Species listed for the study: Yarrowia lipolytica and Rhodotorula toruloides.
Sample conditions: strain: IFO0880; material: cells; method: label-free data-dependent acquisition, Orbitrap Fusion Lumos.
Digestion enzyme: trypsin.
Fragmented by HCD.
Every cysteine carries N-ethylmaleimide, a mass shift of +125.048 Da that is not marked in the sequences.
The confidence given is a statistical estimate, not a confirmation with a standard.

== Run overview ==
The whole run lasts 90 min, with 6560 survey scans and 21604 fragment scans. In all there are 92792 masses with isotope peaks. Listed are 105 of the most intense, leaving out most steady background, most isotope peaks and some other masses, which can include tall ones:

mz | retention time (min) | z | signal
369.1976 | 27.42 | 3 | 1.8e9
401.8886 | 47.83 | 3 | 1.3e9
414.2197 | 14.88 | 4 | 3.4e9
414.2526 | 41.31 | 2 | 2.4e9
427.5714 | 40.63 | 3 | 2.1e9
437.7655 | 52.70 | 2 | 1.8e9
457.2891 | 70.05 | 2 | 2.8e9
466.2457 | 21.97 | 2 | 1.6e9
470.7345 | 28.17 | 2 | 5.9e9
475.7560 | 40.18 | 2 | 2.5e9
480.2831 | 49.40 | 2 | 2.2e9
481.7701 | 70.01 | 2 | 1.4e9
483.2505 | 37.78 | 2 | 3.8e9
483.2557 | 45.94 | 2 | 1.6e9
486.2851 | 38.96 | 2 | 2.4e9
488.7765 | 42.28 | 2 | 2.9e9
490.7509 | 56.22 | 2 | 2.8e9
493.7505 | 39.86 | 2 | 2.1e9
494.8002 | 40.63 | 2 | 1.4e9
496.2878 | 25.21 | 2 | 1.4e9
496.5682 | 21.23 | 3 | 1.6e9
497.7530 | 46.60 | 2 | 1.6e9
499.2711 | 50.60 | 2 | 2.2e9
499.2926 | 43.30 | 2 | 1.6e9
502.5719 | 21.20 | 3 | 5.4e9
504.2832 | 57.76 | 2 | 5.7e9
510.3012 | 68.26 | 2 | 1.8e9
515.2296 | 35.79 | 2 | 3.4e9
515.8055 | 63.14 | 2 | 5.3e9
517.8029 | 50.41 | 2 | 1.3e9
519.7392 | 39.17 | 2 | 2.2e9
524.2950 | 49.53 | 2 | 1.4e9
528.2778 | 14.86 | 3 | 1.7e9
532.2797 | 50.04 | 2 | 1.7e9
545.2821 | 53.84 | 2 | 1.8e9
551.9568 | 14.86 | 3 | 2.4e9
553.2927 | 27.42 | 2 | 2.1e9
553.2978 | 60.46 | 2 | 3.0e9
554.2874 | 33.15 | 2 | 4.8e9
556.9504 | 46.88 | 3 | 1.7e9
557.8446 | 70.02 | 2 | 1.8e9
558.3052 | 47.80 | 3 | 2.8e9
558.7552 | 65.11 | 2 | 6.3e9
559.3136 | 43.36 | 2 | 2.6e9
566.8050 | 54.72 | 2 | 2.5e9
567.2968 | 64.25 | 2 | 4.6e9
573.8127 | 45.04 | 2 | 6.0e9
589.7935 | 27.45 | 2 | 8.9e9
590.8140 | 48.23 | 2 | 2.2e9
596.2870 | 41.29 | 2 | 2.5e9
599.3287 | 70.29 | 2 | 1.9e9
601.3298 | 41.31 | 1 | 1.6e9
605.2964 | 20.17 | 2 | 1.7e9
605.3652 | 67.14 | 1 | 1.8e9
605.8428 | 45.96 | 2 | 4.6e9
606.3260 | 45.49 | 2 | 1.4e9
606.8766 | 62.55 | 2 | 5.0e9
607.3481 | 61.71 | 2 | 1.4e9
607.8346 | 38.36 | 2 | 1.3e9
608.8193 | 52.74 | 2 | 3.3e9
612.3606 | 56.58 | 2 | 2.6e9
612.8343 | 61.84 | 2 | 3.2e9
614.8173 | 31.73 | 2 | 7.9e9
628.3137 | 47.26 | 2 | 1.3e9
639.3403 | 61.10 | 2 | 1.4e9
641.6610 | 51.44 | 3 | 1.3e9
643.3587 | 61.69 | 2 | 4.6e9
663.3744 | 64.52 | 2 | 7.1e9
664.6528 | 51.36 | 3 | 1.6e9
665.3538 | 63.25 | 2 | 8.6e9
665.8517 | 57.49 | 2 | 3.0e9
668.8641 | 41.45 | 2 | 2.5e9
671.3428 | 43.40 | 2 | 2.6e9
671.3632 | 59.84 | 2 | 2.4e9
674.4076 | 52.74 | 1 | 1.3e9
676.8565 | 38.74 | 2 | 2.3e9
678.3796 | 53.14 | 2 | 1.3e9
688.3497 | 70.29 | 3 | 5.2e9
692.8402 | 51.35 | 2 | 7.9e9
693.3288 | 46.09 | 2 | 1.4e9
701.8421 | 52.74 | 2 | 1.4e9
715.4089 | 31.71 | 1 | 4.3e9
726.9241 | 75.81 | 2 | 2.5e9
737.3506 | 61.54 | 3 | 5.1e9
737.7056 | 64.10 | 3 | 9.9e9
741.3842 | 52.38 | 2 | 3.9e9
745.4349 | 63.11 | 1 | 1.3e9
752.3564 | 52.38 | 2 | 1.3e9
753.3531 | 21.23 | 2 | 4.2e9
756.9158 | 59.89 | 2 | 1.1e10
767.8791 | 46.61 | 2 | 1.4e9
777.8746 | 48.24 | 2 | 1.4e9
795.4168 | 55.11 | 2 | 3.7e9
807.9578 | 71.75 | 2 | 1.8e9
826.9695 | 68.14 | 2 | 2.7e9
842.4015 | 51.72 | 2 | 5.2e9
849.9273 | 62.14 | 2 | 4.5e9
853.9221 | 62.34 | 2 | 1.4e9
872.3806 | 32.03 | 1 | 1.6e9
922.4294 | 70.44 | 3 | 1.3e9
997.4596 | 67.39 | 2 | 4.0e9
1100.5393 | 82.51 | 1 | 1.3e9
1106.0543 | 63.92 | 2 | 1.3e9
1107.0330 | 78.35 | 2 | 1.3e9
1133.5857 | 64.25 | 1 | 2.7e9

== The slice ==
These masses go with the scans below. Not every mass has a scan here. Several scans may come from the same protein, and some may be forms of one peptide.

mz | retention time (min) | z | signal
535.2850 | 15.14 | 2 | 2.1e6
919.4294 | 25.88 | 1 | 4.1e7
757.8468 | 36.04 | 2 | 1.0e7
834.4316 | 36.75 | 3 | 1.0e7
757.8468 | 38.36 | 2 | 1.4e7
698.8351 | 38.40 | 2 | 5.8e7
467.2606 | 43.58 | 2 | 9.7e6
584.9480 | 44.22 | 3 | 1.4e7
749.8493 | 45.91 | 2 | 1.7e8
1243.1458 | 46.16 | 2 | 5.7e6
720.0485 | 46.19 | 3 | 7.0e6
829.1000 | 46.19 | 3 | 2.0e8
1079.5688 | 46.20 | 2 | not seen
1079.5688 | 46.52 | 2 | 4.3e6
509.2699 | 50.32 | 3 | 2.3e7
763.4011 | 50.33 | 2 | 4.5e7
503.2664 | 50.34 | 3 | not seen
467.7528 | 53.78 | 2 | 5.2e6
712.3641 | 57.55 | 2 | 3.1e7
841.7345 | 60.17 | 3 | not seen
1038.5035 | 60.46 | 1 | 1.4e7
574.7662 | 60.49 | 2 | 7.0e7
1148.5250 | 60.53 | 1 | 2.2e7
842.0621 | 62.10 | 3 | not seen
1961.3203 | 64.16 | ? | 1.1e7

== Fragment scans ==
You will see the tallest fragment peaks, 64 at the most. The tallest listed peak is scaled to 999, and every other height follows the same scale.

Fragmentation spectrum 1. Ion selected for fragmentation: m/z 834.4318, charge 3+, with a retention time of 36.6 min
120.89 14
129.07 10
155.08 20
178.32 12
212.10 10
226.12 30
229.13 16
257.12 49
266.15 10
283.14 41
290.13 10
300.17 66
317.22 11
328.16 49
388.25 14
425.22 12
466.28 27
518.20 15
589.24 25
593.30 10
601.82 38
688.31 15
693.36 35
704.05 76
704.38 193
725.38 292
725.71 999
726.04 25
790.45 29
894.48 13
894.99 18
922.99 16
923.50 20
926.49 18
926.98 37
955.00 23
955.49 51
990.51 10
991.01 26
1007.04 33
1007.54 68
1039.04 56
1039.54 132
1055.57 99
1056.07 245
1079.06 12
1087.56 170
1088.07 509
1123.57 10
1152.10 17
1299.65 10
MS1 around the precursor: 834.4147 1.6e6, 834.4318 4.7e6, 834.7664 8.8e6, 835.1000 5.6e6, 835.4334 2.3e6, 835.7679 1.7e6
Interpretation: GAAGAPPAGPGGRPGQPPAM[Oxidation]PAGVPPPR
Confidence in the match: probable
Protein: Polyadenylate-binding protein (AAT19DRAFT_14549, A0A2T0A8G4)
What each peak is:
m/z 466.28: y4
m/z 790.45: y8
m/z 601.82: y12^2
m/z 926.49: y19^2
m/z 955.00: y20^2 +G
m/z 990.51: y21^2 +A
m/z 1039.04: y22^2 +P
m/z 1087.56: y23^2 +P
m/z 129.07: b2 +GA
m/z 257.12: b4 +AG
m/z 328.16: b5 +A
m/z 425.22: b6 +P
m/z 593.30: b8 +PA
m/z 1299.65: b16
m/z 894.48: y19-64^2
m/z 1007.04: y22-64^2
m/z 1055.57: y23-64^2
m/z 1079.06: y23-17^2
m/z 229.13: a4
m/z 300.17: a5
m/z 894.99: y19-64^2 isotope
m/z 926.98: y19^2 isotope
m/z 955.49: y20^2 isotope
m/z 1007.54: y22-64^2 isotope
m/z 1039.54: y22^2 isotope
m/z 1056.07: y23-64^2 isotope

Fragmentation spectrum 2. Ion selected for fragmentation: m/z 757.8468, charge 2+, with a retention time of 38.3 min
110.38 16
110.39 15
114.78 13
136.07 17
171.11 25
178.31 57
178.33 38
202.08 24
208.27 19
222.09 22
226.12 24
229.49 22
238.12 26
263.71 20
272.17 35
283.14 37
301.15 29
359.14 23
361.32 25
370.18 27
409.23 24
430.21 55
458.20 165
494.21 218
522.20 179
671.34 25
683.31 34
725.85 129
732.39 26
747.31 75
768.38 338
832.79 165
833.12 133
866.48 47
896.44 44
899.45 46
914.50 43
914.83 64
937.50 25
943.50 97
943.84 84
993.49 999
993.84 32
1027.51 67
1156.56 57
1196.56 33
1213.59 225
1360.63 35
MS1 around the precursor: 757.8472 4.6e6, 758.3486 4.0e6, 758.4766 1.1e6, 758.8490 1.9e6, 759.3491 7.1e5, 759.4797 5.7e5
Interpretation: GPM[Oxidation]GYPQPGPGGMPR
Confidence in the match: confident
Protein: Polyadenylate-binding protein (AAT19DRAFT_14549, A0A2T0A8G4)
What each peak is:
m/z 272.17: y2 +PR
m/z 671.34: y7
m/z 768.38: y8 +P
m/z 896.44: y9 +Q
m/z 993.49: y10 +P
m/z 1156.56: y11 +Y
m/z 1213.59: y12 +G
m/z 1360.63: y13 +M[Oxidation]
m/z 359.14: b4
m/z 522.20: b5 +Y
m/z 747.31: b7 +PQ
m/z 1196.56: y12-17
m/z 458.20: b5-64
m/z 683.31: b7-64
m/z 494.21: a5
m/z 725.85: precursor-64^2
m/z 283.14: QPG internal
m/z 136.07: Imm-Y

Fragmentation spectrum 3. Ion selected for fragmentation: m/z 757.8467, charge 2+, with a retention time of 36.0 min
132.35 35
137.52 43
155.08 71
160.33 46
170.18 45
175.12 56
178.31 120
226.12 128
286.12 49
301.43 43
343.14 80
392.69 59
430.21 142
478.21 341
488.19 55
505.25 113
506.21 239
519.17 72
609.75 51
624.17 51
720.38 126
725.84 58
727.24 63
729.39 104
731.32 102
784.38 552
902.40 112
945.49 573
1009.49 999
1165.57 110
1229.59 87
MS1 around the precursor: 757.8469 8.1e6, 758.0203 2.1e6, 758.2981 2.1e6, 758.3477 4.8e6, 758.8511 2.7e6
Interpretation: GPMGYPQPGPGGM[Oxidation]PR
Confidence in the match: unlikely
Lower-ranked matches: GPMGYPQP[Oxidation]GPGGMPR (unlikely); GPMGYPQPGP[Oxidation]GGMPR (unlikely)
Protein: Polyadenylate-binding protein (AAT19DRAFT_14549, A0A2T0A8G4)
What each peak is, taking the likeliest candidate:
m/z 175.12: y1 +R
m/z 784.38: y8
m/z 392.69: y8^2
m/z 1009.49: y10 +PQ
m/z 505.25: y10^2
m/z 1229.59: y12 +GY
m/z 155.08: b2 +GP
m/z 286.12: b3 +M
m/z 343.14: b4 +G
m/z 506.21: b5 +Y
m/z 731.32: b7 +PQ
m/z 720.38: y8-64
m/z 945.49: y10-64
m/z 1165.57: y12-64
m/z 488.19: b5-18
m/z 478.21: a5
m/z 725.84: precursor-64^2
m/z 226.12: PQ internal

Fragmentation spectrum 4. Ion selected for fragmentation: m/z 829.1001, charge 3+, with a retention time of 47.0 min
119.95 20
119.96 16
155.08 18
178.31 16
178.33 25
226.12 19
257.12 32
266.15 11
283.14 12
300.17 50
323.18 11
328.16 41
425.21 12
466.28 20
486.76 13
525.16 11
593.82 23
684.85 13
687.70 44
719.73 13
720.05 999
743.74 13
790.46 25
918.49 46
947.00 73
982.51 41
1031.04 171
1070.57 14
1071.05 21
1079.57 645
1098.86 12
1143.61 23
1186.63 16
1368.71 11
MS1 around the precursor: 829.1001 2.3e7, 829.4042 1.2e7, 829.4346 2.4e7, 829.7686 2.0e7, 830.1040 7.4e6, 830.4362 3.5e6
Relative to scan 1, the neutral mass is about 16.00 Da lighter. Recurring here: that scan's b4, b5, b6, y4 and y8. Shifted by that mass, divided by the ion's charge: that scan's y12^2 to 593.82, y19^2 to 918.49, y20^2 to 947.00, y21^2 to 982.51, y22^2 to 1031.04.
Interpretation: GAAGAPPAGPGGRPGQPPAMPAGVPPPR
Confidence in the match: probable
Protein: Polyadenylate-binding protein (AAT19DRAFT_14549, A0A2T0A8G4)
What each peak is:
m/z 466.28: y4
m/z 790.46: y8
m/z 1186.63: y12
m/z 593.82: y12^2
m/z 918.49: y19^2
m/z 947.00: y20^2 +G
m/z 982.51: y21^2 +A
m/z 1031.04: y22^2 +P
m/z 1079.57: y23^2 +P
m/z 1143.61: y25^2 +GA
m/z 257.12: b4
m/z 328.16: b5 +A
m/z 425.21: b6 +P
m/z 1071.05: y23-17^2
m/z 300.17: a5
m/z 155.08: GP internal
m/z 226.12: QP internal
m/z 266.15: APP internal
m/z 283.14: PGQ internal

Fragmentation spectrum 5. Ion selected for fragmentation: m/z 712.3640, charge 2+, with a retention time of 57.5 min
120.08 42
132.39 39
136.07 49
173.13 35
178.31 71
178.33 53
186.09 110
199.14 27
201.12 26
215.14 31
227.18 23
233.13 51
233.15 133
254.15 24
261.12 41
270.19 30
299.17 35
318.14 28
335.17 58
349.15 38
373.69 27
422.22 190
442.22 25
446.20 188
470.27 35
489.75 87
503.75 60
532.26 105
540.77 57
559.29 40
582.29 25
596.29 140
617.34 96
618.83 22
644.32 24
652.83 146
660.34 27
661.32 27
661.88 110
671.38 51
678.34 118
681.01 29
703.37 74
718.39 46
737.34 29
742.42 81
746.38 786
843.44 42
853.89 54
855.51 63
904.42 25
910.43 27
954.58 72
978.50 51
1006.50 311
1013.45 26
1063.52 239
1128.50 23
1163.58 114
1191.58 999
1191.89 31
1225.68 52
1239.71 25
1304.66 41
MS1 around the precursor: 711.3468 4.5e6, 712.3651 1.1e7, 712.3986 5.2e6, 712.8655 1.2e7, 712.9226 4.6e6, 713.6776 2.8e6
Interpretation: LRAEFEPYGQIT
Confidence in the match: confident
Protein: Polyadenylate-binding protein (AAT19DRAFT_14549, A0A2T0A8G4)
What each peak is:
m/z 233.15: y2 +IT
m/z 678.34: y6
m/z 270.19: b2 +LR
m/z 470.27: b4 +AE
m/z 617.34: b5 +F
m/z 746.38: b6 +E
m/z 373.69: b6^2
m/z 843.44: b7 +P
m/z 422.22: b7^2
m/z 1006.50: b8 +Y
m/z 503.75: b8^2
m/z 1063.52: b9 +G
m/z 532.26: b9^2
m/z 1191.58: b10 +Q
m/z 596.29: b10^2
m/z 1304.66: b11 +I
m/z 652.83: b11^2
m/z 215.14: y2-18
m/z 660.34: y6-18
m/z 661.32: y6-17
m/z 644.32: b11-17^2
m/z 718.39: a6
m/z 1163.58: a10
m/z 703.37: precursor-18^2
m/z 186.09: GQ internal
m/z 233.13: PY-28 internal
m/z 261.12: PY internal
m/z 299.17: GQI internal
m/z 318.14: PYG internal
m/z 349.15: YGQ internal
m/z 446.20: PYGQ internal
m/z 120.08: Imm-F
m/z 136.07: Imm-Y

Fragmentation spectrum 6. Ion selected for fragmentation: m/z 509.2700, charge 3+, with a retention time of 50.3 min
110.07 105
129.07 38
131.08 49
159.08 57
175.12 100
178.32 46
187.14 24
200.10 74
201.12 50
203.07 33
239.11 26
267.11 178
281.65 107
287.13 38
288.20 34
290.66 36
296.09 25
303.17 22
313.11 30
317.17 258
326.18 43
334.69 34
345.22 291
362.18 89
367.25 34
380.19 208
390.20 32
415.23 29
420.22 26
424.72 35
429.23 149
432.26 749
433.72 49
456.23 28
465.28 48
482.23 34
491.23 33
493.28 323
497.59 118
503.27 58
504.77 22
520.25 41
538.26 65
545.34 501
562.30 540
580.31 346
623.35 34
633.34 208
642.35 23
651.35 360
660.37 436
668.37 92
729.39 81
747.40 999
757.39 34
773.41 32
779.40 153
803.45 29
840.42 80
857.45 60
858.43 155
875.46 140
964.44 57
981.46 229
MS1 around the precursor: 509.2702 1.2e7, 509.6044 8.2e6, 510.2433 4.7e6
Interpretation: HELISAQSDLSGLR
Confidence in the match: confident
Protein: BY PROTMAP: gi|472583799|gb|EMS21423.1| epidermal growth factor receptor substrate 15 [Rhodosporidium toruloides NP11] gi|647402217|emb|CDR48498.1| RHTO0S18e01376g1_1 [Rhodosporidium toruloides] (FGENESH: predicted gene_4.77, A0A0K3CD12)
What each peak is:
m/z 175.12: y1 +R
m/z 288.20: y2 +L
m/z 345.22: y3 +G
m/z 432.26: y4 +S
m/z 545.34: y5 +L
m/z 660.37: y6 +D
m/z 747.40: y7 +S
m/z 875.46: y8 +Q
m/z 267.11: b2 +HE
m/z 380.19: b3 +L
m/z 493.28: b4 +I
m/z 580.31: b5 +S
m/z 290.66: b5^2
m/z 651.35: b6 +A
m/z 326.18: b6^2
m/z 779.40: b7 +Q
m/z 390.20: b7^2
m/z 433.72: b8^2 +S
m/z 981.46: b9 +D
m/z 491.23: b9^2
m/z 415.23: y4-17
m/z 729.39: y7-18
m/z 857.45: y8-18
m/z 858.43: y8-17
m/z 429.23: y8-18^2
m/z 362.18: b3-18
m/z 562.30: b5-18
m/z 281.65: b5-18^2
m/z 633.34: b6-18
m/z 317.17: b6-18^2
m/z 424.72: b8-18^2
m/z 964.44: b9-17
m/z 482.23: b9-18^2
m/z 239.11: a2
m/z 465.28: a4
m/z 623.35: a6
m/z 503.27: precursor-18^3
m/z 131.08: SA-28 internal
m/z 159.08: SA internal
m/z 200.10: AQ internal
m/z 201.12: IS internal
m/z 203.07: SD internal
m/z 287.13: SAQ internal
m/z 110.07: Imm-H

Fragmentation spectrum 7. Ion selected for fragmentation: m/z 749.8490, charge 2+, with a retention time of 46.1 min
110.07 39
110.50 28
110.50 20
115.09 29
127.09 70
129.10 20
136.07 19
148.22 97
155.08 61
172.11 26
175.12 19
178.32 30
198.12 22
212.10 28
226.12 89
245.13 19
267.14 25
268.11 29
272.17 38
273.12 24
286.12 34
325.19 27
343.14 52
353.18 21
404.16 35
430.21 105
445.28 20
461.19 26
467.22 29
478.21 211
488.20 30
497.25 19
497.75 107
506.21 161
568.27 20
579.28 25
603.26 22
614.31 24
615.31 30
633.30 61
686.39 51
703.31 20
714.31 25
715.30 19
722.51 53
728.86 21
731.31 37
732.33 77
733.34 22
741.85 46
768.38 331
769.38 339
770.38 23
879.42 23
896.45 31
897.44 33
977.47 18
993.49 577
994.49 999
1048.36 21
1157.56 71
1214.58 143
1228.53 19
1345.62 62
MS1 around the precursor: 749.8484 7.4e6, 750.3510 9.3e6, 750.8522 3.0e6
Compared with scan 2, the neutral mass is about 16.00 Da lighter. The peaks in common include scan 2's y2, y8, y9 and y10. Shifted by that mass: scan 2's b4 to 343.14, b5 to 506.21, b7 to 731.31.
Interpretation: GPMGYPQPGPGGMPR
Confidence in the match: confident
Protein: Polyadenylate-binding protein (AAT19DRAFT_14549, A0A2T0A8G4)
What each peak is:
m/z 175.12: y1 +R
m/z 272.17: y2 +P
m/z 614.31: y6
m/z 768.38: y8 +PG
m/z 896.45: y9 +Q
m/z 993.49: y10 +P
m/z 497.25: y10^2
m/z 155.08: b2 +GP
m/z 286.12: b3 +M
m/z 343.14: b4 +G
m/z 506.21: b5 +Y
m/z 603.26: b6 +P
m/z 731.31: b7 +Q
m/z 879.42: y9-17
m/z 268.11: b3-18
m/z 488.20: b5-18
m/z 127.09: a2
m/z 478.21: a5
m/z 212.10: GPG internal
m/z 136.07: Imm-Y

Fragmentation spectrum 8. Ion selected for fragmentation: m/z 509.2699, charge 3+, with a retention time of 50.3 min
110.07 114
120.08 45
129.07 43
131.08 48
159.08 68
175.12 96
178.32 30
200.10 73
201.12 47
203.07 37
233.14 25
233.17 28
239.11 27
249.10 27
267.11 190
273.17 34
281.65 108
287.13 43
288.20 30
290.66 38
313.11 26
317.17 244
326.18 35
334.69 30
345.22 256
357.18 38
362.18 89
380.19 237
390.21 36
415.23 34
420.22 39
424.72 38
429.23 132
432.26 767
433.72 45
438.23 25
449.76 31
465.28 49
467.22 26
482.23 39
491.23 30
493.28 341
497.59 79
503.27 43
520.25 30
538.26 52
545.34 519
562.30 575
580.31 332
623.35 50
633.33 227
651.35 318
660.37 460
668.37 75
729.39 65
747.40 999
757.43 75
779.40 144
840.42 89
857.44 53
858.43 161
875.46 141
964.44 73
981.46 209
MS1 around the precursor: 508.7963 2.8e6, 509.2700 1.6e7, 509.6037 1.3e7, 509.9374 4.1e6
Same precursor as scan 6 and at about the same time. Shared peaks include that scan's y1, y2, y3, y4, y5, y6, y7 and y8.
Interpretation: HELISAQSDLSGLR
Confidence in the match: confident
Protein: BY PROTMAP: gi|472583799|gb|EMS21423.1| epidermal growth factor receptor substrate 15 [Rhodosporidium toruloides NP11] gi|647402217|emb|CDR48498.1| RHTO0S18e01376g1_1 [Rhodosporidium toruloides] (FGENESH: predicted gene_4.77, A0A0K3CD12)
What each peak is:
m/z 175.12: y1 +R
m/z 288.20: y2 +L
m/z 345.22: y3 +G
m/z 432.26: y4 +S
m/z 545.34: y5 +L
m/z 273.17: y5^2
m/z 660.37: y6 +D
m/z 747.40: y7 +S
m/z 875.46: y8 +Q
m/z 438.23: y8^2
m/z 267.11: b2 +HE
m/z 380.19: b3 +L
m/z 493.28: b4 +I
m/z 580.31: b5 +S
m/z 290.66: b5^2
m/z 651.35: b6 +A
m/z 326.18: b6^2
m/z 779.40: b7 +Q
m/z 390.21: b7^2
m/z 433.72: b8^2 +S
m/z 981.46: b9 +D
m/z 415.23: y4-17
m/z 729.39: y7-18
m/z 857.44: y8-18
m/z 858.43: y8-17
m/z 429.23: y8-18^2
m/z 249.10: b2-18
m/z 362.18: b3-18
m/z 562.30: b5-18
m/z 281.65: b5-18^2
m/z 633.33: b6-18
m/z 317.17: b6-18^2
m/z 424.72: b8-18^2
m/z 964.44: b9-17
m/z 482.23: b9-18^2
m/z 239.11: a2
m/z 465.28: a4
m/z 623.35: a6
m/z 503.27: precursor-18^3
m/z 131.08: SA-28 internal
m/z 159.08: SA internal
m/z 200.10: AQ internal
m/z 201.12: IS internal
m/z 203.07: SD internal
m/z 287.13: SAQ internal
m/z 110.07: Imm-H

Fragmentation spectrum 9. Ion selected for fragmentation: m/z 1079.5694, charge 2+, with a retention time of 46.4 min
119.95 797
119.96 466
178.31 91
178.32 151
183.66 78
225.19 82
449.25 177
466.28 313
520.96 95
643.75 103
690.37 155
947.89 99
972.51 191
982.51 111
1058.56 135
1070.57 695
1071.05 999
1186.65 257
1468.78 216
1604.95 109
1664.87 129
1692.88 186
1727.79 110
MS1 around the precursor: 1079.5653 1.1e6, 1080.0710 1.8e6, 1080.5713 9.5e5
Relative to scan 4, the neutral mass is about 327.15 Da lighter. Shared peaks include that scan's y4, y12 and y21^2.
Interpretation: PPAGPGGRPGQPPAMPAGVPPPR
Confidence in the match: possible
Protein: Polyadenylate-binding protein (AAT19DRAFT_14549, A0A2T0A8G4), if the peptide is right
What each peak is:
m/z 466.28: y4
m/z 1186.65: y12
m/z 1468.78: y15 +PGQ
m/z 982.51: y21^2
m/z 690.37: b8
m/z 972.51: b11 +PGQ
m/z 1692.88: b19
m/z 449.25: y4-17
m/z 1664.87: y17-17
m/z 1070.57: precursor-18^2
m/z 1071.05: precursor-17^2

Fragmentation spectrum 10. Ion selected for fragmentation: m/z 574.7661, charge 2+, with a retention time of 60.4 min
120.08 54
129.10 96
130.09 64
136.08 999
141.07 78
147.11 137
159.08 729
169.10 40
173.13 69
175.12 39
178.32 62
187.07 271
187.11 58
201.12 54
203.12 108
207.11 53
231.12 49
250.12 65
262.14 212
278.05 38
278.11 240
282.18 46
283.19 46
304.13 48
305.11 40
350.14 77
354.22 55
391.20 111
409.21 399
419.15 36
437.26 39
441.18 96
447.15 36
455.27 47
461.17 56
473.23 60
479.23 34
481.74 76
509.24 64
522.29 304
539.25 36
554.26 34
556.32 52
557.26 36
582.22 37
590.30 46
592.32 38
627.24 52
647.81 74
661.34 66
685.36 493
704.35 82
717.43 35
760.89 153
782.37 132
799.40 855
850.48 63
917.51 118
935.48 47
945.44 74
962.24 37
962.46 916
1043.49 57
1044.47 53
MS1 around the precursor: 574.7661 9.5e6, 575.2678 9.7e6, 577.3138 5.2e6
Interpretation: DAYNYLFDK
Confidence in the match: confident
Protein: BY PROTMAP: gi|472583799|gb|EMS21423.1| epidermal growth factor receptor substrate 15 [Rhodosporidium toruloides NP11] gi|647402217|emb|CDR48498.1| RHTO0S18e01376g1_1 [Rhodosporidium toruloides] (FGENESH: predicted gene_4.77, A0A0K3CD12)
What each peak is:
m/z 147.11: y1 +K
m/z 262.14: y2 +D
m/z 409.21: y3 +F
m/z 522.29: y4 +L
m/z 685.36: y5 +Y
m/z 799.40: y6 +N
m/z 962.46: y7 +Y
m/z 481.74: y7^2
m/z 187.07: b2 +DA
m/z 350.14: b3 +Y
m/z 627.24: b5 +NY
m/z 129.10: y1-18
m/z 130.09: y1-17
m/z 391.20: y3-18
m/z 782.37: y6-17
m/z 945.44: y7-17
m/z 473.23: y7-17^2
m/z 447.15: b4-17
m/z 159.08: a2
m/z 250.12: YN-28 internal
m/z 278.11: YN internal
m/z 441.18: YNY internal
m/z 539.25: YLFD internal
m/z 120.08: Imm-F
m/z 136.08: Imm-Y

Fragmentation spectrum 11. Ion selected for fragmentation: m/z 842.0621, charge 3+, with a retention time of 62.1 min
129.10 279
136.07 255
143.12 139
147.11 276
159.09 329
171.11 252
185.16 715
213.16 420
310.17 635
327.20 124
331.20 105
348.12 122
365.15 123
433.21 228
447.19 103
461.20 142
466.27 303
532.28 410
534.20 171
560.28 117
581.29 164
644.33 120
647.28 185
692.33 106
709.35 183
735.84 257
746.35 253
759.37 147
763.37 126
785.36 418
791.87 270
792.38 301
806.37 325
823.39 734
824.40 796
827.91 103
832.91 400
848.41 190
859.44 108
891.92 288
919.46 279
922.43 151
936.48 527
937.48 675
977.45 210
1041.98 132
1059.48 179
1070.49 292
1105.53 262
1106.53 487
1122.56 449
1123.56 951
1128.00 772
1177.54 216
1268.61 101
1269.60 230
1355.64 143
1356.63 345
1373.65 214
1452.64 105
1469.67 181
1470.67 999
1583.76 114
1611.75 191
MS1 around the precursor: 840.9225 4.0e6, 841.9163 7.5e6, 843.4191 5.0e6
Interpretation: VAVDGQ[Deamidated]GNSLGYGFVHYDTPEAAR
Confidence in the match: probable
Lower-ranked matches: VAVDGQGN[Deamidated]SLGYGFVHYDTPEAAR (unlikely)
Protein: Polyadenylate-binding protein (AAT19DRAFT_14549, A0A2T0A8G4)
What each peak is, taking the likeliest candidate:
m/z 644.33: y6
m/z 759.37: y7 +D
m/z 922.43: y8 +Y
m/z 1059.48: y9 +H
m/z 763.37: y13^2
m/z 791.87: y14^2 +G
m/z 848.41: y15^2 +L
m/z 891.92: y16^2 +S
m/z 977.45: y18^2 +GN
m/z 1041.98: y19^2 +Q[Deamidated]
m/z 1070.49: y20^2 +G
m/z 1128.00: y21^2 +D
m/z 1177.54: y22^2 +V
m/z 785.36: y22^3
m/z 171.11: b2 +VA
m/z 143.12: a2
m/z 136.07: Imm-Y

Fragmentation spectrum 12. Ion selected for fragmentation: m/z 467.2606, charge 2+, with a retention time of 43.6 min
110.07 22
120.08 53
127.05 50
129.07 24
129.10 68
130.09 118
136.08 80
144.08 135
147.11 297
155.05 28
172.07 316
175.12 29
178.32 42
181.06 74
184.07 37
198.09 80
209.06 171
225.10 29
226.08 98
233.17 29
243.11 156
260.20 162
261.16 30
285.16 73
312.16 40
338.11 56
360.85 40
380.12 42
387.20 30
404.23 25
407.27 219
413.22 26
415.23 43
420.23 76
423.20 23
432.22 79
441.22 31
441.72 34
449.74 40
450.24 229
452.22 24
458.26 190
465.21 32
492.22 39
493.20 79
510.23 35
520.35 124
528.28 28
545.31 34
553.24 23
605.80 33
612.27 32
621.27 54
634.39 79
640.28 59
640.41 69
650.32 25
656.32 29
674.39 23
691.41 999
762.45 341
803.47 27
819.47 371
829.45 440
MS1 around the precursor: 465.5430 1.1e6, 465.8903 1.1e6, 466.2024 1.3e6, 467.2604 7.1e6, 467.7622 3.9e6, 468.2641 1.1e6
Interpretation: NGAGNIFIK
Confidence in the match: confident
Protein: Polyadenylate-binding protein (AAT19DRAFT_14549, A0A2T0A8G4)
What each peak is:
m/z 147.11: y1 +K
m/z 260.20: y2 +I
m/z 407.27: y3 +F
m/z 520.35: y4 +I
m/z 634.39: y5 +N
m/z 691.41: y6 +G
m/z 762.45: y7 +A
m/z 819.47: y8 +G
m/z 172.07: b2 +NG
m/z 243.11: b3 +A
m/z 129.10: y1-18
m/z 130.09: y1-17
m/z 674.39: y6-17
m/z 155.05: b2-17
m/z 225.10: b3-18
m/z 226.08: b3-17
m/z 510.23: b6-17
m/z 144.08: a2
m/z 458.26: precursor-18^2
m/z 129.07: GA internal
m/z 233.17: IF-28 internal
m/z 261.16: IF internal
m/z 285.16: GNI internal
m/z 432.22: GNIF internal
m/z 120.08: Imm-F

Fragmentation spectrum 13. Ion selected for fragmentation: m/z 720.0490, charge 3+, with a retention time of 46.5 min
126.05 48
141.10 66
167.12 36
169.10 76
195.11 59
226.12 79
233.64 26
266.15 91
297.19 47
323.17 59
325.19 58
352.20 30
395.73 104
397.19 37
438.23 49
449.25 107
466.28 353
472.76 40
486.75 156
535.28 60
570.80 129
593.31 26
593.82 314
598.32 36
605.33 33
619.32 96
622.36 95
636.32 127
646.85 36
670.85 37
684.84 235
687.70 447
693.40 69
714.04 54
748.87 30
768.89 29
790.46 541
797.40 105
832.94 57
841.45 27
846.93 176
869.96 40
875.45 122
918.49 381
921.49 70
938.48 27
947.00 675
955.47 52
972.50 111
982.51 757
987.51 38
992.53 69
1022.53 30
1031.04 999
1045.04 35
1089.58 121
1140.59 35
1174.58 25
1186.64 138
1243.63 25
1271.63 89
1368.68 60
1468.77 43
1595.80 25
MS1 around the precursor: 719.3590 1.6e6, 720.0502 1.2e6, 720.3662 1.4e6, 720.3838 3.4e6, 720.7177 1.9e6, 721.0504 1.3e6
Relative to scan 4, the neutral mass is about 327.15 Da lighter. The two peak together, so the shorter may have broken off the longer in the ion source. Shared peaks include that scan's y4, y8, y12, y12^2, y19^2, y20^2, y21^2 and y22^2.
Interpretation: PPAGPGGRPGQPPAMPAGVPPPR
Confidence in the match: confident
Protein: Polyadenylate-binding protein (AAT19DRAFT_14549, A0A2T0A8G4)
What each peak is:
m/z 466.28: y4
m/z 233.64: y4^2
m/z 622.36: y6 +GV
m/z 693.40: y7 +A
m/z 790.46: y8 +P
m/z 395.73: y8^2
m/z 921.49: y9 +M
m/z 992.53: y10 +A
m/z 1089.58: y11 +P
m/z 1186.64: y12 +P
m/z 593.82: y12^2
m/z 1468.77: y15 +PGQ
m/z 841.45: y17^2 +GR
m/z 869.96: y18^2 +G
m/z 918.49: y19^2 +P
m/z 947.00: y20^2 +G
m/z 982.51: y21^2 +A
m/z 1031.04: y22^2 +P
m/z 687.70: y22^3
m/z 195.11: b2 +PP
m/z 266.15: b3 +A
m/z 323.17: b4 +G
m/z 972.50: b11
m/z 486.75: b11^2
m/z 535.28: b12^2 +P
m/z 619.32: b14^2 +PA
m/z 1368.68: b15 +M
m/z 684.84: b15^2
m/z 768.89: b17^2 +PA
m/z 797.40: b18^2 +G
m/z 846.93: b19^2 +V
m/z 352.20: y3-17
m/z 449.25: y4-17
m/z 832.94: y17-17^2
m/z 938.48: y20-17^2
m/z 1022.53: y22-17^2
m/z 955.47: b11-17
m/z 167.12: a2
m/z 714.04: precursor-18^3
m/z 141.10: PA-28 internal
m/z 169.10: PA internal
m/z 226.12: QP internal
m/z 325.19: PAGV internal
m/z 397.19: PPAM internal

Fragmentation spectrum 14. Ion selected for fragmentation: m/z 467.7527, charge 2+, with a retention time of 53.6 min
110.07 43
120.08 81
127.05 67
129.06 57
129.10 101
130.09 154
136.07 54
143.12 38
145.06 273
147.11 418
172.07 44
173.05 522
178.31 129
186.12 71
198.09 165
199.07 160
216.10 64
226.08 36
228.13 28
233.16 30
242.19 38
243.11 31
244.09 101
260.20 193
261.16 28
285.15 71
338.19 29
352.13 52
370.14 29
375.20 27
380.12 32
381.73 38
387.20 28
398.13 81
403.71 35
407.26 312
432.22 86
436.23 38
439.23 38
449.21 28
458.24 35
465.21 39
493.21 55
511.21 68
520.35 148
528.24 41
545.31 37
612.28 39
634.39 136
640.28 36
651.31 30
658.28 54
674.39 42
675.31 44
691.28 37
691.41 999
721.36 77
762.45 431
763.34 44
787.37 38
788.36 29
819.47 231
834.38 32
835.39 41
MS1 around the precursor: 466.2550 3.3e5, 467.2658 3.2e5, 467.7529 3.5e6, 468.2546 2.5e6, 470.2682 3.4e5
Against scan 12, this peptide measures about 0.98 Da heavier. The peaks in common include that scan's y1, y2, y3, y4, y5, y6, y7 and y8. Moved by the same mass: scan 12's b2 to 173.05, b3 to 244.09.
Interpretation: N[Deamidated]GAGNIFIK
Confidence in the match: confident
Protein: Polyadenylate-binding protein (AAT19DRAFT_14549, A0A2T0A8G4)
What each peak is:
m/z 147.11: y1 +K
m/z 260.20: y2 +I
m/z 407.26: y3 +F
m/z 520.35: y4 +I
m/z 634.39: y5 +N
m/z 691.41: y6 +G
m/z 762.45: y7 +A
m/z 381.73: y7^2
m/z 819.47: y8 +G
m/z 173.05: b2 +N[Deamidated]G
m/z 244.09: b3 +A
m/z 528.24: b6 +GNI
m/z 675.31: b7 +F
m/z 129.10: y1-18
m/z 130.09: y1-17
m/z 242.19: y2-18
m/z 674.39: y6-17
m/z 226.08: b3-18
m/z 398.13: b5-17
m/z 511.21: b6-17
m/z 658.28: b7-17
m/z 145.06: a2
m/z 216.10: a3
m/z 129.06: GA internal
m/z 172.07: GN internal
m/z 228.13: NI internal
m/z 233.16: IF-28 internal
m/z 243.11: AGN internal
m/z 261.16: IF internal
m/z 285.15: GNI internal
m/z 375.20: NIF internal
m/z 432.22: GNIF internal
m/z 120.08: Imm-F

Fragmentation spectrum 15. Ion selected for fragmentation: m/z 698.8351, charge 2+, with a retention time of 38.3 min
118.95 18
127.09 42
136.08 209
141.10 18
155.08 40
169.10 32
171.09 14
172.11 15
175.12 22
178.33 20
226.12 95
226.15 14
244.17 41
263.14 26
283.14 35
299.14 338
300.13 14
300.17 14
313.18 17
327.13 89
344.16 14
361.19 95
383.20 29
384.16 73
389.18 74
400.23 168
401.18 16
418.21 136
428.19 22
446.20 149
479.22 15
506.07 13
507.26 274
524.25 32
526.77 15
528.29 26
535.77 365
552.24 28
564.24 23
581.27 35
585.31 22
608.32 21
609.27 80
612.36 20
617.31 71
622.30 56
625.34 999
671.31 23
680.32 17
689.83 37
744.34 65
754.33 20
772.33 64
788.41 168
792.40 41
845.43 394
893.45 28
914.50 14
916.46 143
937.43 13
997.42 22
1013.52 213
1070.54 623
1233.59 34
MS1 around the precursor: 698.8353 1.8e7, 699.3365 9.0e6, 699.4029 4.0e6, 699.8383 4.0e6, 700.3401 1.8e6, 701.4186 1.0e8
Interpretation: YYGPAGYPQPGAR
Confidence in the match: confident
Protein: Polyadenylate-binding protein (AAT19DRAFT_14549, A0A2T0A8G4)
What each peak is:
m/z 175.12: y1 +R
m/z 400.23: y4 +PGA
m/z 528.29: y5 +Q
m/z 625.34: y6 +P
m/z 313.18: y6^2
m/z 788.41: y7 +Y
m/z 845.43: y8 +G
m/z 916.46: y9 +A
m/z 1013.52: y10 +P
m/z 507.26: y10^2
m/z 1070.54: y11 +G
m/z 535.77: y11^2
m/z 1233.59: y12 +Y
m/z 617.31: y12^2
m/z 327.13: b2 +YY
m/z 384.16: b3 +G
m/z 552.24: b5 +PA
m/z 609.27: b6 +G
m/z 772.33: b7 +Y
m/z 383.20: y4-17
m/z 608.32: y6-17
m/z 754.33: b7-18
m/z 299.14: a2
m/z 524.25: a5
m/z 581.27: a6
m/z 744.34: a7
m/z 689.83: precursor-18^2
m/z 127.09: GP-28 internal
m/z 141.10: PA-28 internal
m/z 155.08: GP internal
m/z 169.10: PA internal
m/z 226.12: PQ internal
m/z 283.14: QPG internal
m/z 389.18: YPQ internal
m/z 446.20: GYPQ internal
m/z 136.08: Imm-Y

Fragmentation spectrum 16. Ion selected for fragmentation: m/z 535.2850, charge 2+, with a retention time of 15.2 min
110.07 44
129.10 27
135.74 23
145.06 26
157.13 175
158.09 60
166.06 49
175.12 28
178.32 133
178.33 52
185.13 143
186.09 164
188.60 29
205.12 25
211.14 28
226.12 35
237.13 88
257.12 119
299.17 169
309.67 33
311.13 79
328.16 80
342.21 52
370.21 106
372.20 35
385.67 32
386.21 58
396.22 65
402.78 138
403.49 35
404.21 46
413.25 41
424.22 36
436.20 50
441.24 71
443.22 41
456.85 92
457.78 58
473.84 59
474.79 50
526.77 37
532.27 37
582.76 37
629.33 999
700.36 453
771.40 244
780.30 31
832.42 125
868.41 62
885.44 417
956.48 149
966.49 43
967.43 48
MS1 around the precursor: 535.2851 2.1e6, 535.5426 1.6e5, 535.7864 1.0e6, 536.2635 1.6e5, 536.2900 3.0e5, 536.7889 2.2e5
Interpretation: LANAAPQEQK
Confidence in the match: confident
Protein: Polyadenylate-binding protein (AAT19DRAFT_14549, A0A2T0A8G4)
What each peak is:
m/z 404.21: y3 +EQK
m/z 532.27: y4 +Q
m/z 629.33: y5 +P
m/z 700.36: y6 +A
m/z 771.40: y7 +A
m/z 386.21: y7^2
m/z 885.44: y8 +N
m/z 443.22: y8^2
m/z 956.48: y9 +A
m/z 185.13: b2 +LA
m/z 299.17: b3 +N
m/z 370.21: b4 +A
m/z 441.24: b5 +A
m/z 129.10: y1-18
m/z 868.41: y8-17
m/z 424.22: b5-17
m/z 157.13: a2
m/z 342.21: a4
m/z 526.77: precursor-17^2
m/z 158.09: AN-28 internal
m/z 186.09: AN internal
m/z 226.12: PQ internal
m/z 257.12: ANA internal
m/z 328.16: ANAA internal

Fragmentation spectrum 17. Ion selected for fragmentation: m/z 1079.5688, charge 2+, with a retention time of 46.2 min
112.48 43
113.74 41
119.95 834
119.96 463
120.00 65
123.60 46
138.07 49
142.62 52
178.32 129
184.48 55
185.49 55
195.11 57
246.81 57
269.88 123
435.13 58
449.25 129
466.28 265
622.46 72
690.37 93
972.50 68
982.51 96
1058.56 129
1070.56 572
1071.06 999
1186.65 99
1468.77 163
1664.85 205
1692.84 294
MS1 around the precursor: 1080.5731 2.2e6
Same neutral mass as scan 13, at another charge and at about the same time. The peaks in common include scan 13's b2, b11, y4, y12, y15 and y21^2.
Interpretation: PPAGPGGRPGQPPAMPAGVPPPR
Confidence in the match: possible
Protein: Polyadenylate-binding protein (AAT19DRAFT_14549, A0A2T0A8G4), if the peptide is right
What each peak is:
m/z 466.28: y4
m/z 1186.65: y12
m/z 1468.77: y15 +PGQ
m/z 982.51: y21^2
m/z 195.11: b2 +PP
m/z 690.37: b8
m/z 972.50: b11 +PGQ
m/z 1692.84: b19
m/z 449.25: y4-17
m/z 1664.85: y17-17
m/z 1070.56: precursor-18^2
m/z 1071.06: precursor-17^2

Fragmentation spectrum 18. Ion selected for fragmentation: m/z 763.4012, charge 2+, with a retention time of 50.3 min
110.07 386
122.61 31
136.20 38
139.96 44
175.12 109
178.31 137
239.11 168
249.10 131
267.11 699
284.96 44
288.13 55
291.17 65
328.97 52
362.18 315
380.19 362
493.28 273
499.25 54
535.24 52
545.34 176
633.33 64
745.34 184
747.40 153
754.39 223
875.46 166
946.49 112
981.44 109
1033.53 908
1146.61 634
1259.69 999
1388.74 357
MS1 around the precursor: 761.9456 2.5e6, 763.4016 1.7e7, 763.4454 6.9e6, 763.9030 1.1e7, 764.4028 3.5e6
The same neutral mass as scan 8, at another charge and at about the same time. Shared peaks include scan 8's b2, b3, b4, y1, y5, y7 and y8.
Interpretation: HELISAQSDLSGLR
Confidence in the match: confident
Protein: BY PROTMAP: gi|472583799|gb|EMS21423.1| epidermal growth factor receptor substrate 15 [Rhodosporidium toruloides NP11] gi|647402217|emb|CDR48498.1| RHTO0S18e01376g1_1 [Rhodosporidium toruloides] (FGENESH: predicted gene_4.77, A0A0K3CD12)
What each peak is:
m/z 175.12: y1 +R
m/z 545.34: y5
m/z 747.40: y7 +SD
m/z 875.46: y8 +Q
m/z 946.49: y9 +A
m/z 1033.53: y10 +S
m/z 1146.61: y11 +I
m/z 1259.69: y12 +L
m/z 1388.74: y13 +E
m/z 267.11: b2 +HE
m/z 380.19: b3 +L
m/z 493.28: b4 +I
m/z 249.10: b2-18
m/z 362.18: b3-18
m/z 633.33: b6-18
m/z 239.11: a2
m/z 754.39: precursor-18^2
m/z 110.07: Imm-H

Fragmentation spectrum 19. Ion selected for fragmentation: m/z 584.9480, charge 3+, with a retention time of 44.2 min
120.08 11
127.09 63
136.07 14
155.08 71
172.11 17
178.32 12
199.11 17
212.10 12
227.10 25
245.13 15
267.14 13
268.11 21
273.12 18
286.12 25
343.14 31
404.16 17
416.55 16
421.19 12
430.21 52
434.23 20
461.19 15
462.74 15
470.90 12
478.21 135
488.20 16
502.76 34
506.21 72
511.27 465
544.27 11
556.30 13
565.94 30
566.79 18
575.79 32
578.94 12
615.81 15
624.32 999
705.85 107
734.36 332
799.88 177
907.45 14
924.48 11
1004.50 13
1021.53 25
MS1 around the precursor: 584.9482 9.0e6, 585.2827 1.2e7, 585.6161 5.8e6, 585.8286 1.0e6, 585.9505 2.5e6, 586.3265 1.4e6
Relative to scan 7, this peptide measures about 254.14 Da heavier. The peaks in common include scan 7's b2, b3, b4 and b5. Moved by the same mass, divided by the ion's charge: that scan's y10^2 to 624.32 (y12^2 here).
Interpretation: GPMGYPQ[Deamidated]PGPGGMPRPR
Confidence in the match: confident
Protein: Polyadenylate-binding protein (AAT19DRAFT_14549, A0A2T0A8G4)
What each peak is:
m/z 434.23: y8^2
m/z 924.48: y9 +G
m/z 462.74: y9^2
m/z 1021.53: y10 +P
m/z 511.27: y10^2
m/z 575.79: y11^2 +Q[Deamidated]
m/z 624.32: y12^2 +P
m/z 705.85: y13^2 +Y
m/z 734.36: y14^2 +G
m/z 799.88: y15^2 +M
m/z 565.94: y16^3 +P
m/z 155.08: b2 +GP
m/z 286.12: b3 +M
m/z 343.14: b4 +G
m/z 506.21: b5 +Y
m/z 907.45: y9-17
m/z 1004.50: y10-17
m/z 502.76: y10-17^2
m/z 615.81: y12-17^2
m/z 268.11: b3-18
m/z 488.20: b5-18
m/z 127.09: a2
m/z 478.21: a5
m/z 578.94: precursor-18^3
m/z 199.11: PQ[Deamidated]-28 internal
m/z 212.10: GPG internal
m/z 227.10: PQ[Deamidated] internal
m/z 136.07: Imm-Y

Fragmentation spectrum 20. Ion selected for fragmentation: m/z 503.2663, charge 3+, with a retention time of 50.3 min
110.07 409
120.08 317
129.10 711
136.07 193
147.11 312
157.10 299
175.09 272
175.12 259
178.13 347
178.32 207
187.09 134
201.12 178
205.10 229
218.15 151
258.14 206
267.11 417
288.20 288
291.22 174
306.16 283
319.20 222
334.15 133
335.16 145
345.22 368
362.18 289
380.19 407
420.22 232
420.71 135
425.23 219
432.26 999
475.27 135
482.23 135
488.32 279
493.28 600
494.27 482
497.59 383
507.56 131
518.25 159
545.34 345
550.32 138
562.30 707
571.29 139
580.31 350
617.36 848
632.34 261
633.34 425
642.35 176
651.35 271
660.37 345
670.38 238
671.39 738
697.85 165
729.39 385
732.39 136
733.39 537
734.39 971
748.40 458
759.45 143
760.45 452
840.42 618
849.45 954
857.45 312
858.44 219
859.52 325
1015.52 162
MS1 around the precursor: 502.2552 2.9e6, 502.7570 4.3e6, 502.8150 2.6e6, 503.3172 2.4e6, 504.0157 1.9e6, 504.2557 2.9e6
Relative to scan 18, the neutral mass is about 18.01 Da lighter. Shared peaks include that scan's b2, b3, b4, y1 and y5. Moved by the same mass: scan 18's y7 to 729.39, y8 to 857.45, y10 to 1015.52.
Interpretation: HELISAQS[Dehydrated]DLSGLR
Confidence in the match: possible
Lower-ranked matches: HELISAQSD[Dehydrated]LSGLR (unlikely)
Protein: BY PROTMAP: gi|472583799|gb|EMS21423.1| epidermal growth factor receptor substrate 15 [Rhodosporidium toruloides NP11] gi|647402217|emb|CDR48498.1| RHTO0S18e01376g1_1 [Rhodosporidium toruloides] (FGENESH: predicted gene_4.77, A0A0K3CD12)
What each peak is, taking the likeliest candidate:
m/z 175.12: y1 +R
m/z 288.20: y2 +L
m/z 345.22: y3 +G
m/z 432.26: y4 +S
m/z 545.34: y5 +L
m/z 660.37: y6 +D
m/z 729.39: y7 +S[Dehydrated]
m/z 857.45: y8 +Q
m/z 1015.52: y10 +SA
m/z 267.11: b2 +HE
m/z 380.19: b3 +L
m/z 493.28: b4 +I
m/z 580.31: b5 +S
m/z 651.35: b6 +A
m/z 482.23: b9^2 +QS[Dehydrated]D
m/z 642.35: y6-18
m/z 840.42: y8-17
m/z 420.22: y8-18^2
m/z 420.71: y8-17^2
m/z 362.18: b3-18
m/z 475.27: b4-18
m/z 562.30: b5-18
m/z 633.34: b6-18
m/z 497.59: precursor-17^3
m/z 201.12: IS internal
m/z 258.14: LSG internal
m/z 110.07: Imm-H

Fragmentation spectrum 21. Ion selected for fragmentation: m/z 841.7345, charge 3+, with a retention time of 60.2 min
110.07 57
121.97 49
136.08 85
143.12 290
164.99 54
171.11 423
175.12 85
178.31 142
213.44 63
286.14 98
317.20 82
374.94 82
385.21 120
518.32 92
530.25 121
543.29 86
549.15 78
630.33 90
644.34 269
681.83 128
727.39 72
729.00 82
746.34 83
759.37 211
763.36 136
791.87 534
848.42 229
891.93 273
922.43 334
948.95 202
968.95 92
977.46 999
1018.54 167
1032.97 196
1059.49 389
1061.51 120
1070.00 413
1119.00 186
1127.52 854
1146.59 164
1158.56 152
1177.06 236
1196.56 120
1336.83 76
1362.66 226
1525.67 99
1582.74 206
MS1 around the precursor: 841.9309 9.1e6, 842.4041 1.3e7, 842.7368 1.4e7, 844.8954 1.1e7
Compared with scan 11, the neutral mass is about 0.98 Da lighter. Recurring here: that scan's y7, y8, y9, y13^2, y14^2, y15^2, y16^2 and y18^2. Shifted by that mass, divided by the ion's charge: scan 11's y20^2 to 1070.00, y21^2 to 1127.52, y22^2 to 1177.06.
Interpretation: VAVDGQGNSLGYGFVHYDTPEAAR
Confidence in the match: confident
Protein: Polyadenylate-binding protein (AAT19DRAFT_14549, A0A2T0A8G4)
What each peak is:
m/z 175.12: y1 +R
m/z 317.20: y3 +AA
m/z 543.29: y5 +PE
m/z 644.34: y6 +T
m/z 759.37: y7 +D
m/z 922.43: y8 +Y
m/z 1059.49: y9 +H
m/z 530.25: y9^2
m/z 1158.56: y10 +V
m/z 1362.66: y12 +GF
m/z 681.83: y12^2
m/z 763.36: y13^2 +Y
m/z 1582.74: y14 +G
m/z 791.87: y14^2
m/z 848.42: y15^2 +L
m/z 891.93: y16^2 +S
m/z 948.95: y17^2 +N
m/z 977.46: y18^2 +G
m/z 1070.00: y20^2 +GQ
m/z 1127.52: y21^2 +D
m/z 1177.06: y22^2 +V
m/z 171.11: b2 +VA
m/z 385.21: b4 +VD
m/z 968.95: y18-17^2
m/z 1032.97: y19-17^2
m/z 1119.00: y21-17^2
m/z 143.12: a2
m/z 286.14: AVD internal
m/z 110.07: Imm-H
m/z 136.08: Imm-Y

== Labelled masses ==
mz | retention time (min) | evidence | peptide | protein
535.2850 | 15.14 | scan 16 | LANAAPQEQK | Polyadenylate-binding protein (A0A2T0A8G4)
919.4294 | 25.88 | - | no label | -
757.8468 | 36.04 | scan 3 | GPMGYPQPGPGGM[Oxidation]PR (site uncertain) | Polyadenylate-binding protein (A0A2T0A8G4)
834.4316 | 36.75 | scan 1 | GAAGAPPAGPGGRPGQPPAM[Oxidation]PAGVPPPR | Polyadenylate-binding protein (A0A2T0A8G4)
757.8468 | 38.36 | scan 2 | GPM[Oxidation]GYPQPGPGGMPR | Polyadenylate-binding protein (A0A2T0A8G4)
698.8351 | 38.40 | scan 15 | YYGPAGYPQPGAR | Polyadenylate-binding protein (A0A2T0A8G4)
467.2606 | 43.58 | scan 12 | NGAGNIFIK | Polyadenylate-binding protein (A0A2T0A8G4)
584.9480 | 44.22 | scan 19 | GPMGYPQ[Deamidated]PGPGGMPRPR | Polyadenylate-binding protein (A0A2T0A8G4)
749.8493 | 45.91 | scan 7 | GPMGYPQPGPGGMPR | Polyadenylate-binding protein (A0A2T0A8G4)
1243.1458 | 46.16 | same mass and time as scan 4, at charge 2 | GAAGAPPAGPGGRPGQPPAMPAGVPPPR | Polyadenylate-binding protein (A0A2T0A8G4)
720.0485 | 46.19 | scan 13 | PPAGPGGRPGQPPAMPAGVPPPR | Polyadenylate-binding protein (A0A2T0A8G4)
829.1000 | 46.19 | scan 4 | GAAGAPPAGPGGRPGQPPAMPAGVPPPR | Polyadenylate-binding protein (A0A2T0A8G4)
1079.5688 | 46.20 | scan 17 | PPAGPGGRPGQPPAMPAGVPPPR (uncertain) | Polyadenylate-binding protein (A0A2T0A8G4), if the peptide is right
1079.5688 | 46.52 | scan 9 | PPAGPGGRPGQPPAMPAGVPPPR (uncertain) | Polyadenylate-binding protein (A0A2T0A8G4), if the peptide is right
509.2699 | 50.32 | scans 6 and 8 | HELISAQSDLSGLR | BY PROTMAP: gi|472583799|gb|EMS21423.1| epidermal growth factor receptor substrate 15 [Rhodosporidium toruloides NP11] gi|647402217|emb|CDR48498.1| RHTO0S18e01376g1_1 [Rhodosporidium toruloides] (A0A0K3CD12)
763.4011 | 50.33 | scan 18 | HELISAQSDLSGLR | BY PROTMAP: gi|472583799|gb|EMS21423.1| epidermal growth factor receptor substrate 15 [Rhodosporidium toruloides NP11] gi|647402217|emb|CDR48498.1| RHTO0S18e01376g1_1 [Rhodosporidium toruloides] (A0A0K3CD12)
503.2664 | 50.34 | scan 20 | HELISAQS[Dehydrated]DLSGLR (site uncertain) | BY PROTMAP: gi|472583799|gb|EMS21423.1| epidermal growth factor receptor substrate 15 [Rhodosporidium toruloides NP11] gi|647402217|emb|CDR48498.1| RHTO0S18e01376g1_1 [Rhodosporidium toruloides] (A0A0K3CD12)
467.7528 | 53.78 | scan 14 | N[Deamidated]GAGNIFIK | Polyadenylate-binding protein (A0A2T0A8G4)
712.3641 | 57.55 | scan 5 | LRAEFEPYGQIT | Polyadenylate-binding protein (A0A2T0A8G4)
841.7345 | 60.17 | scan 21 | VAVDGQGNSLGYGFVHYDTPEAAR | Polyadenylate-binding protein (A0A2T0A8G4)
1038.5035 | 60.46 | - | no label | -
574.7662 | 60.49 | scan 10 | DAYNYLFDK | BY PROTMAP: gi|472583799|gb|EMS21423.1| epidermal growth factor receptor substrate 15 [Rhodosporidium toruloides NP11] gi|647402217|emb|CDR48498.1| RHTO0S18e01376g1_1 [Rhodosporidium toruloides] (A0A0K3CD12)
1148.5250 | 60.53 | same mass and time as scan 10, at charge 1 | DAYNYLFDK | BY PROTMAP: gi|472583799|gb|EMS21423.1| epidermal growth factor receptor substrate 15 [Rhodosporidium toruloides NP11] gi|647402217|emb|CDR48498.1| RHTO0S18e01376g1_1 [Rhodosporidium toruloides] (A0A0K3CD12)
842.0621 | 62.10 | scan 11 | VAVDGQ[Deamidated]GNSLGYGFVHYDTPEAAR (site uncertain) | Polyadenylate-binding protein (A0A2T0A8G4)
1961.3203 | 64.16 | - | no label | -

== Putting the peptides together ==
- Scans 1, 2, 3, 4, 5, 7, 11, 12, 13, 14, 15, 16, 19 and 21: 9 peptides of Polyadenylate-binding protein (AAT19DRAFT_14549, A0A2T0A8G4). These scans cover residues 158-166, 192-215, 373-384, 475-504, 539-566 and 619-628 of its 715 residues. Scans 9 and 17 may belong here too.
- Scans 6, 8, 10, 18 and 20: 2 peptides of BY PROTMAP: gi|472583799|gb|EMS21423.1| epidermal growth factor receptor substrate 15 [Rhodosporidium toruloides NP11] gi|647402217|emb|CDR48498.1| RHTO0S18e01376g1_1 [Rhodosporidium toruloides] (FGENESH: predicted gene_4.77, A0A0K3CD12). These scans cover residues 21-29 and 620-633 of its 1438 residues.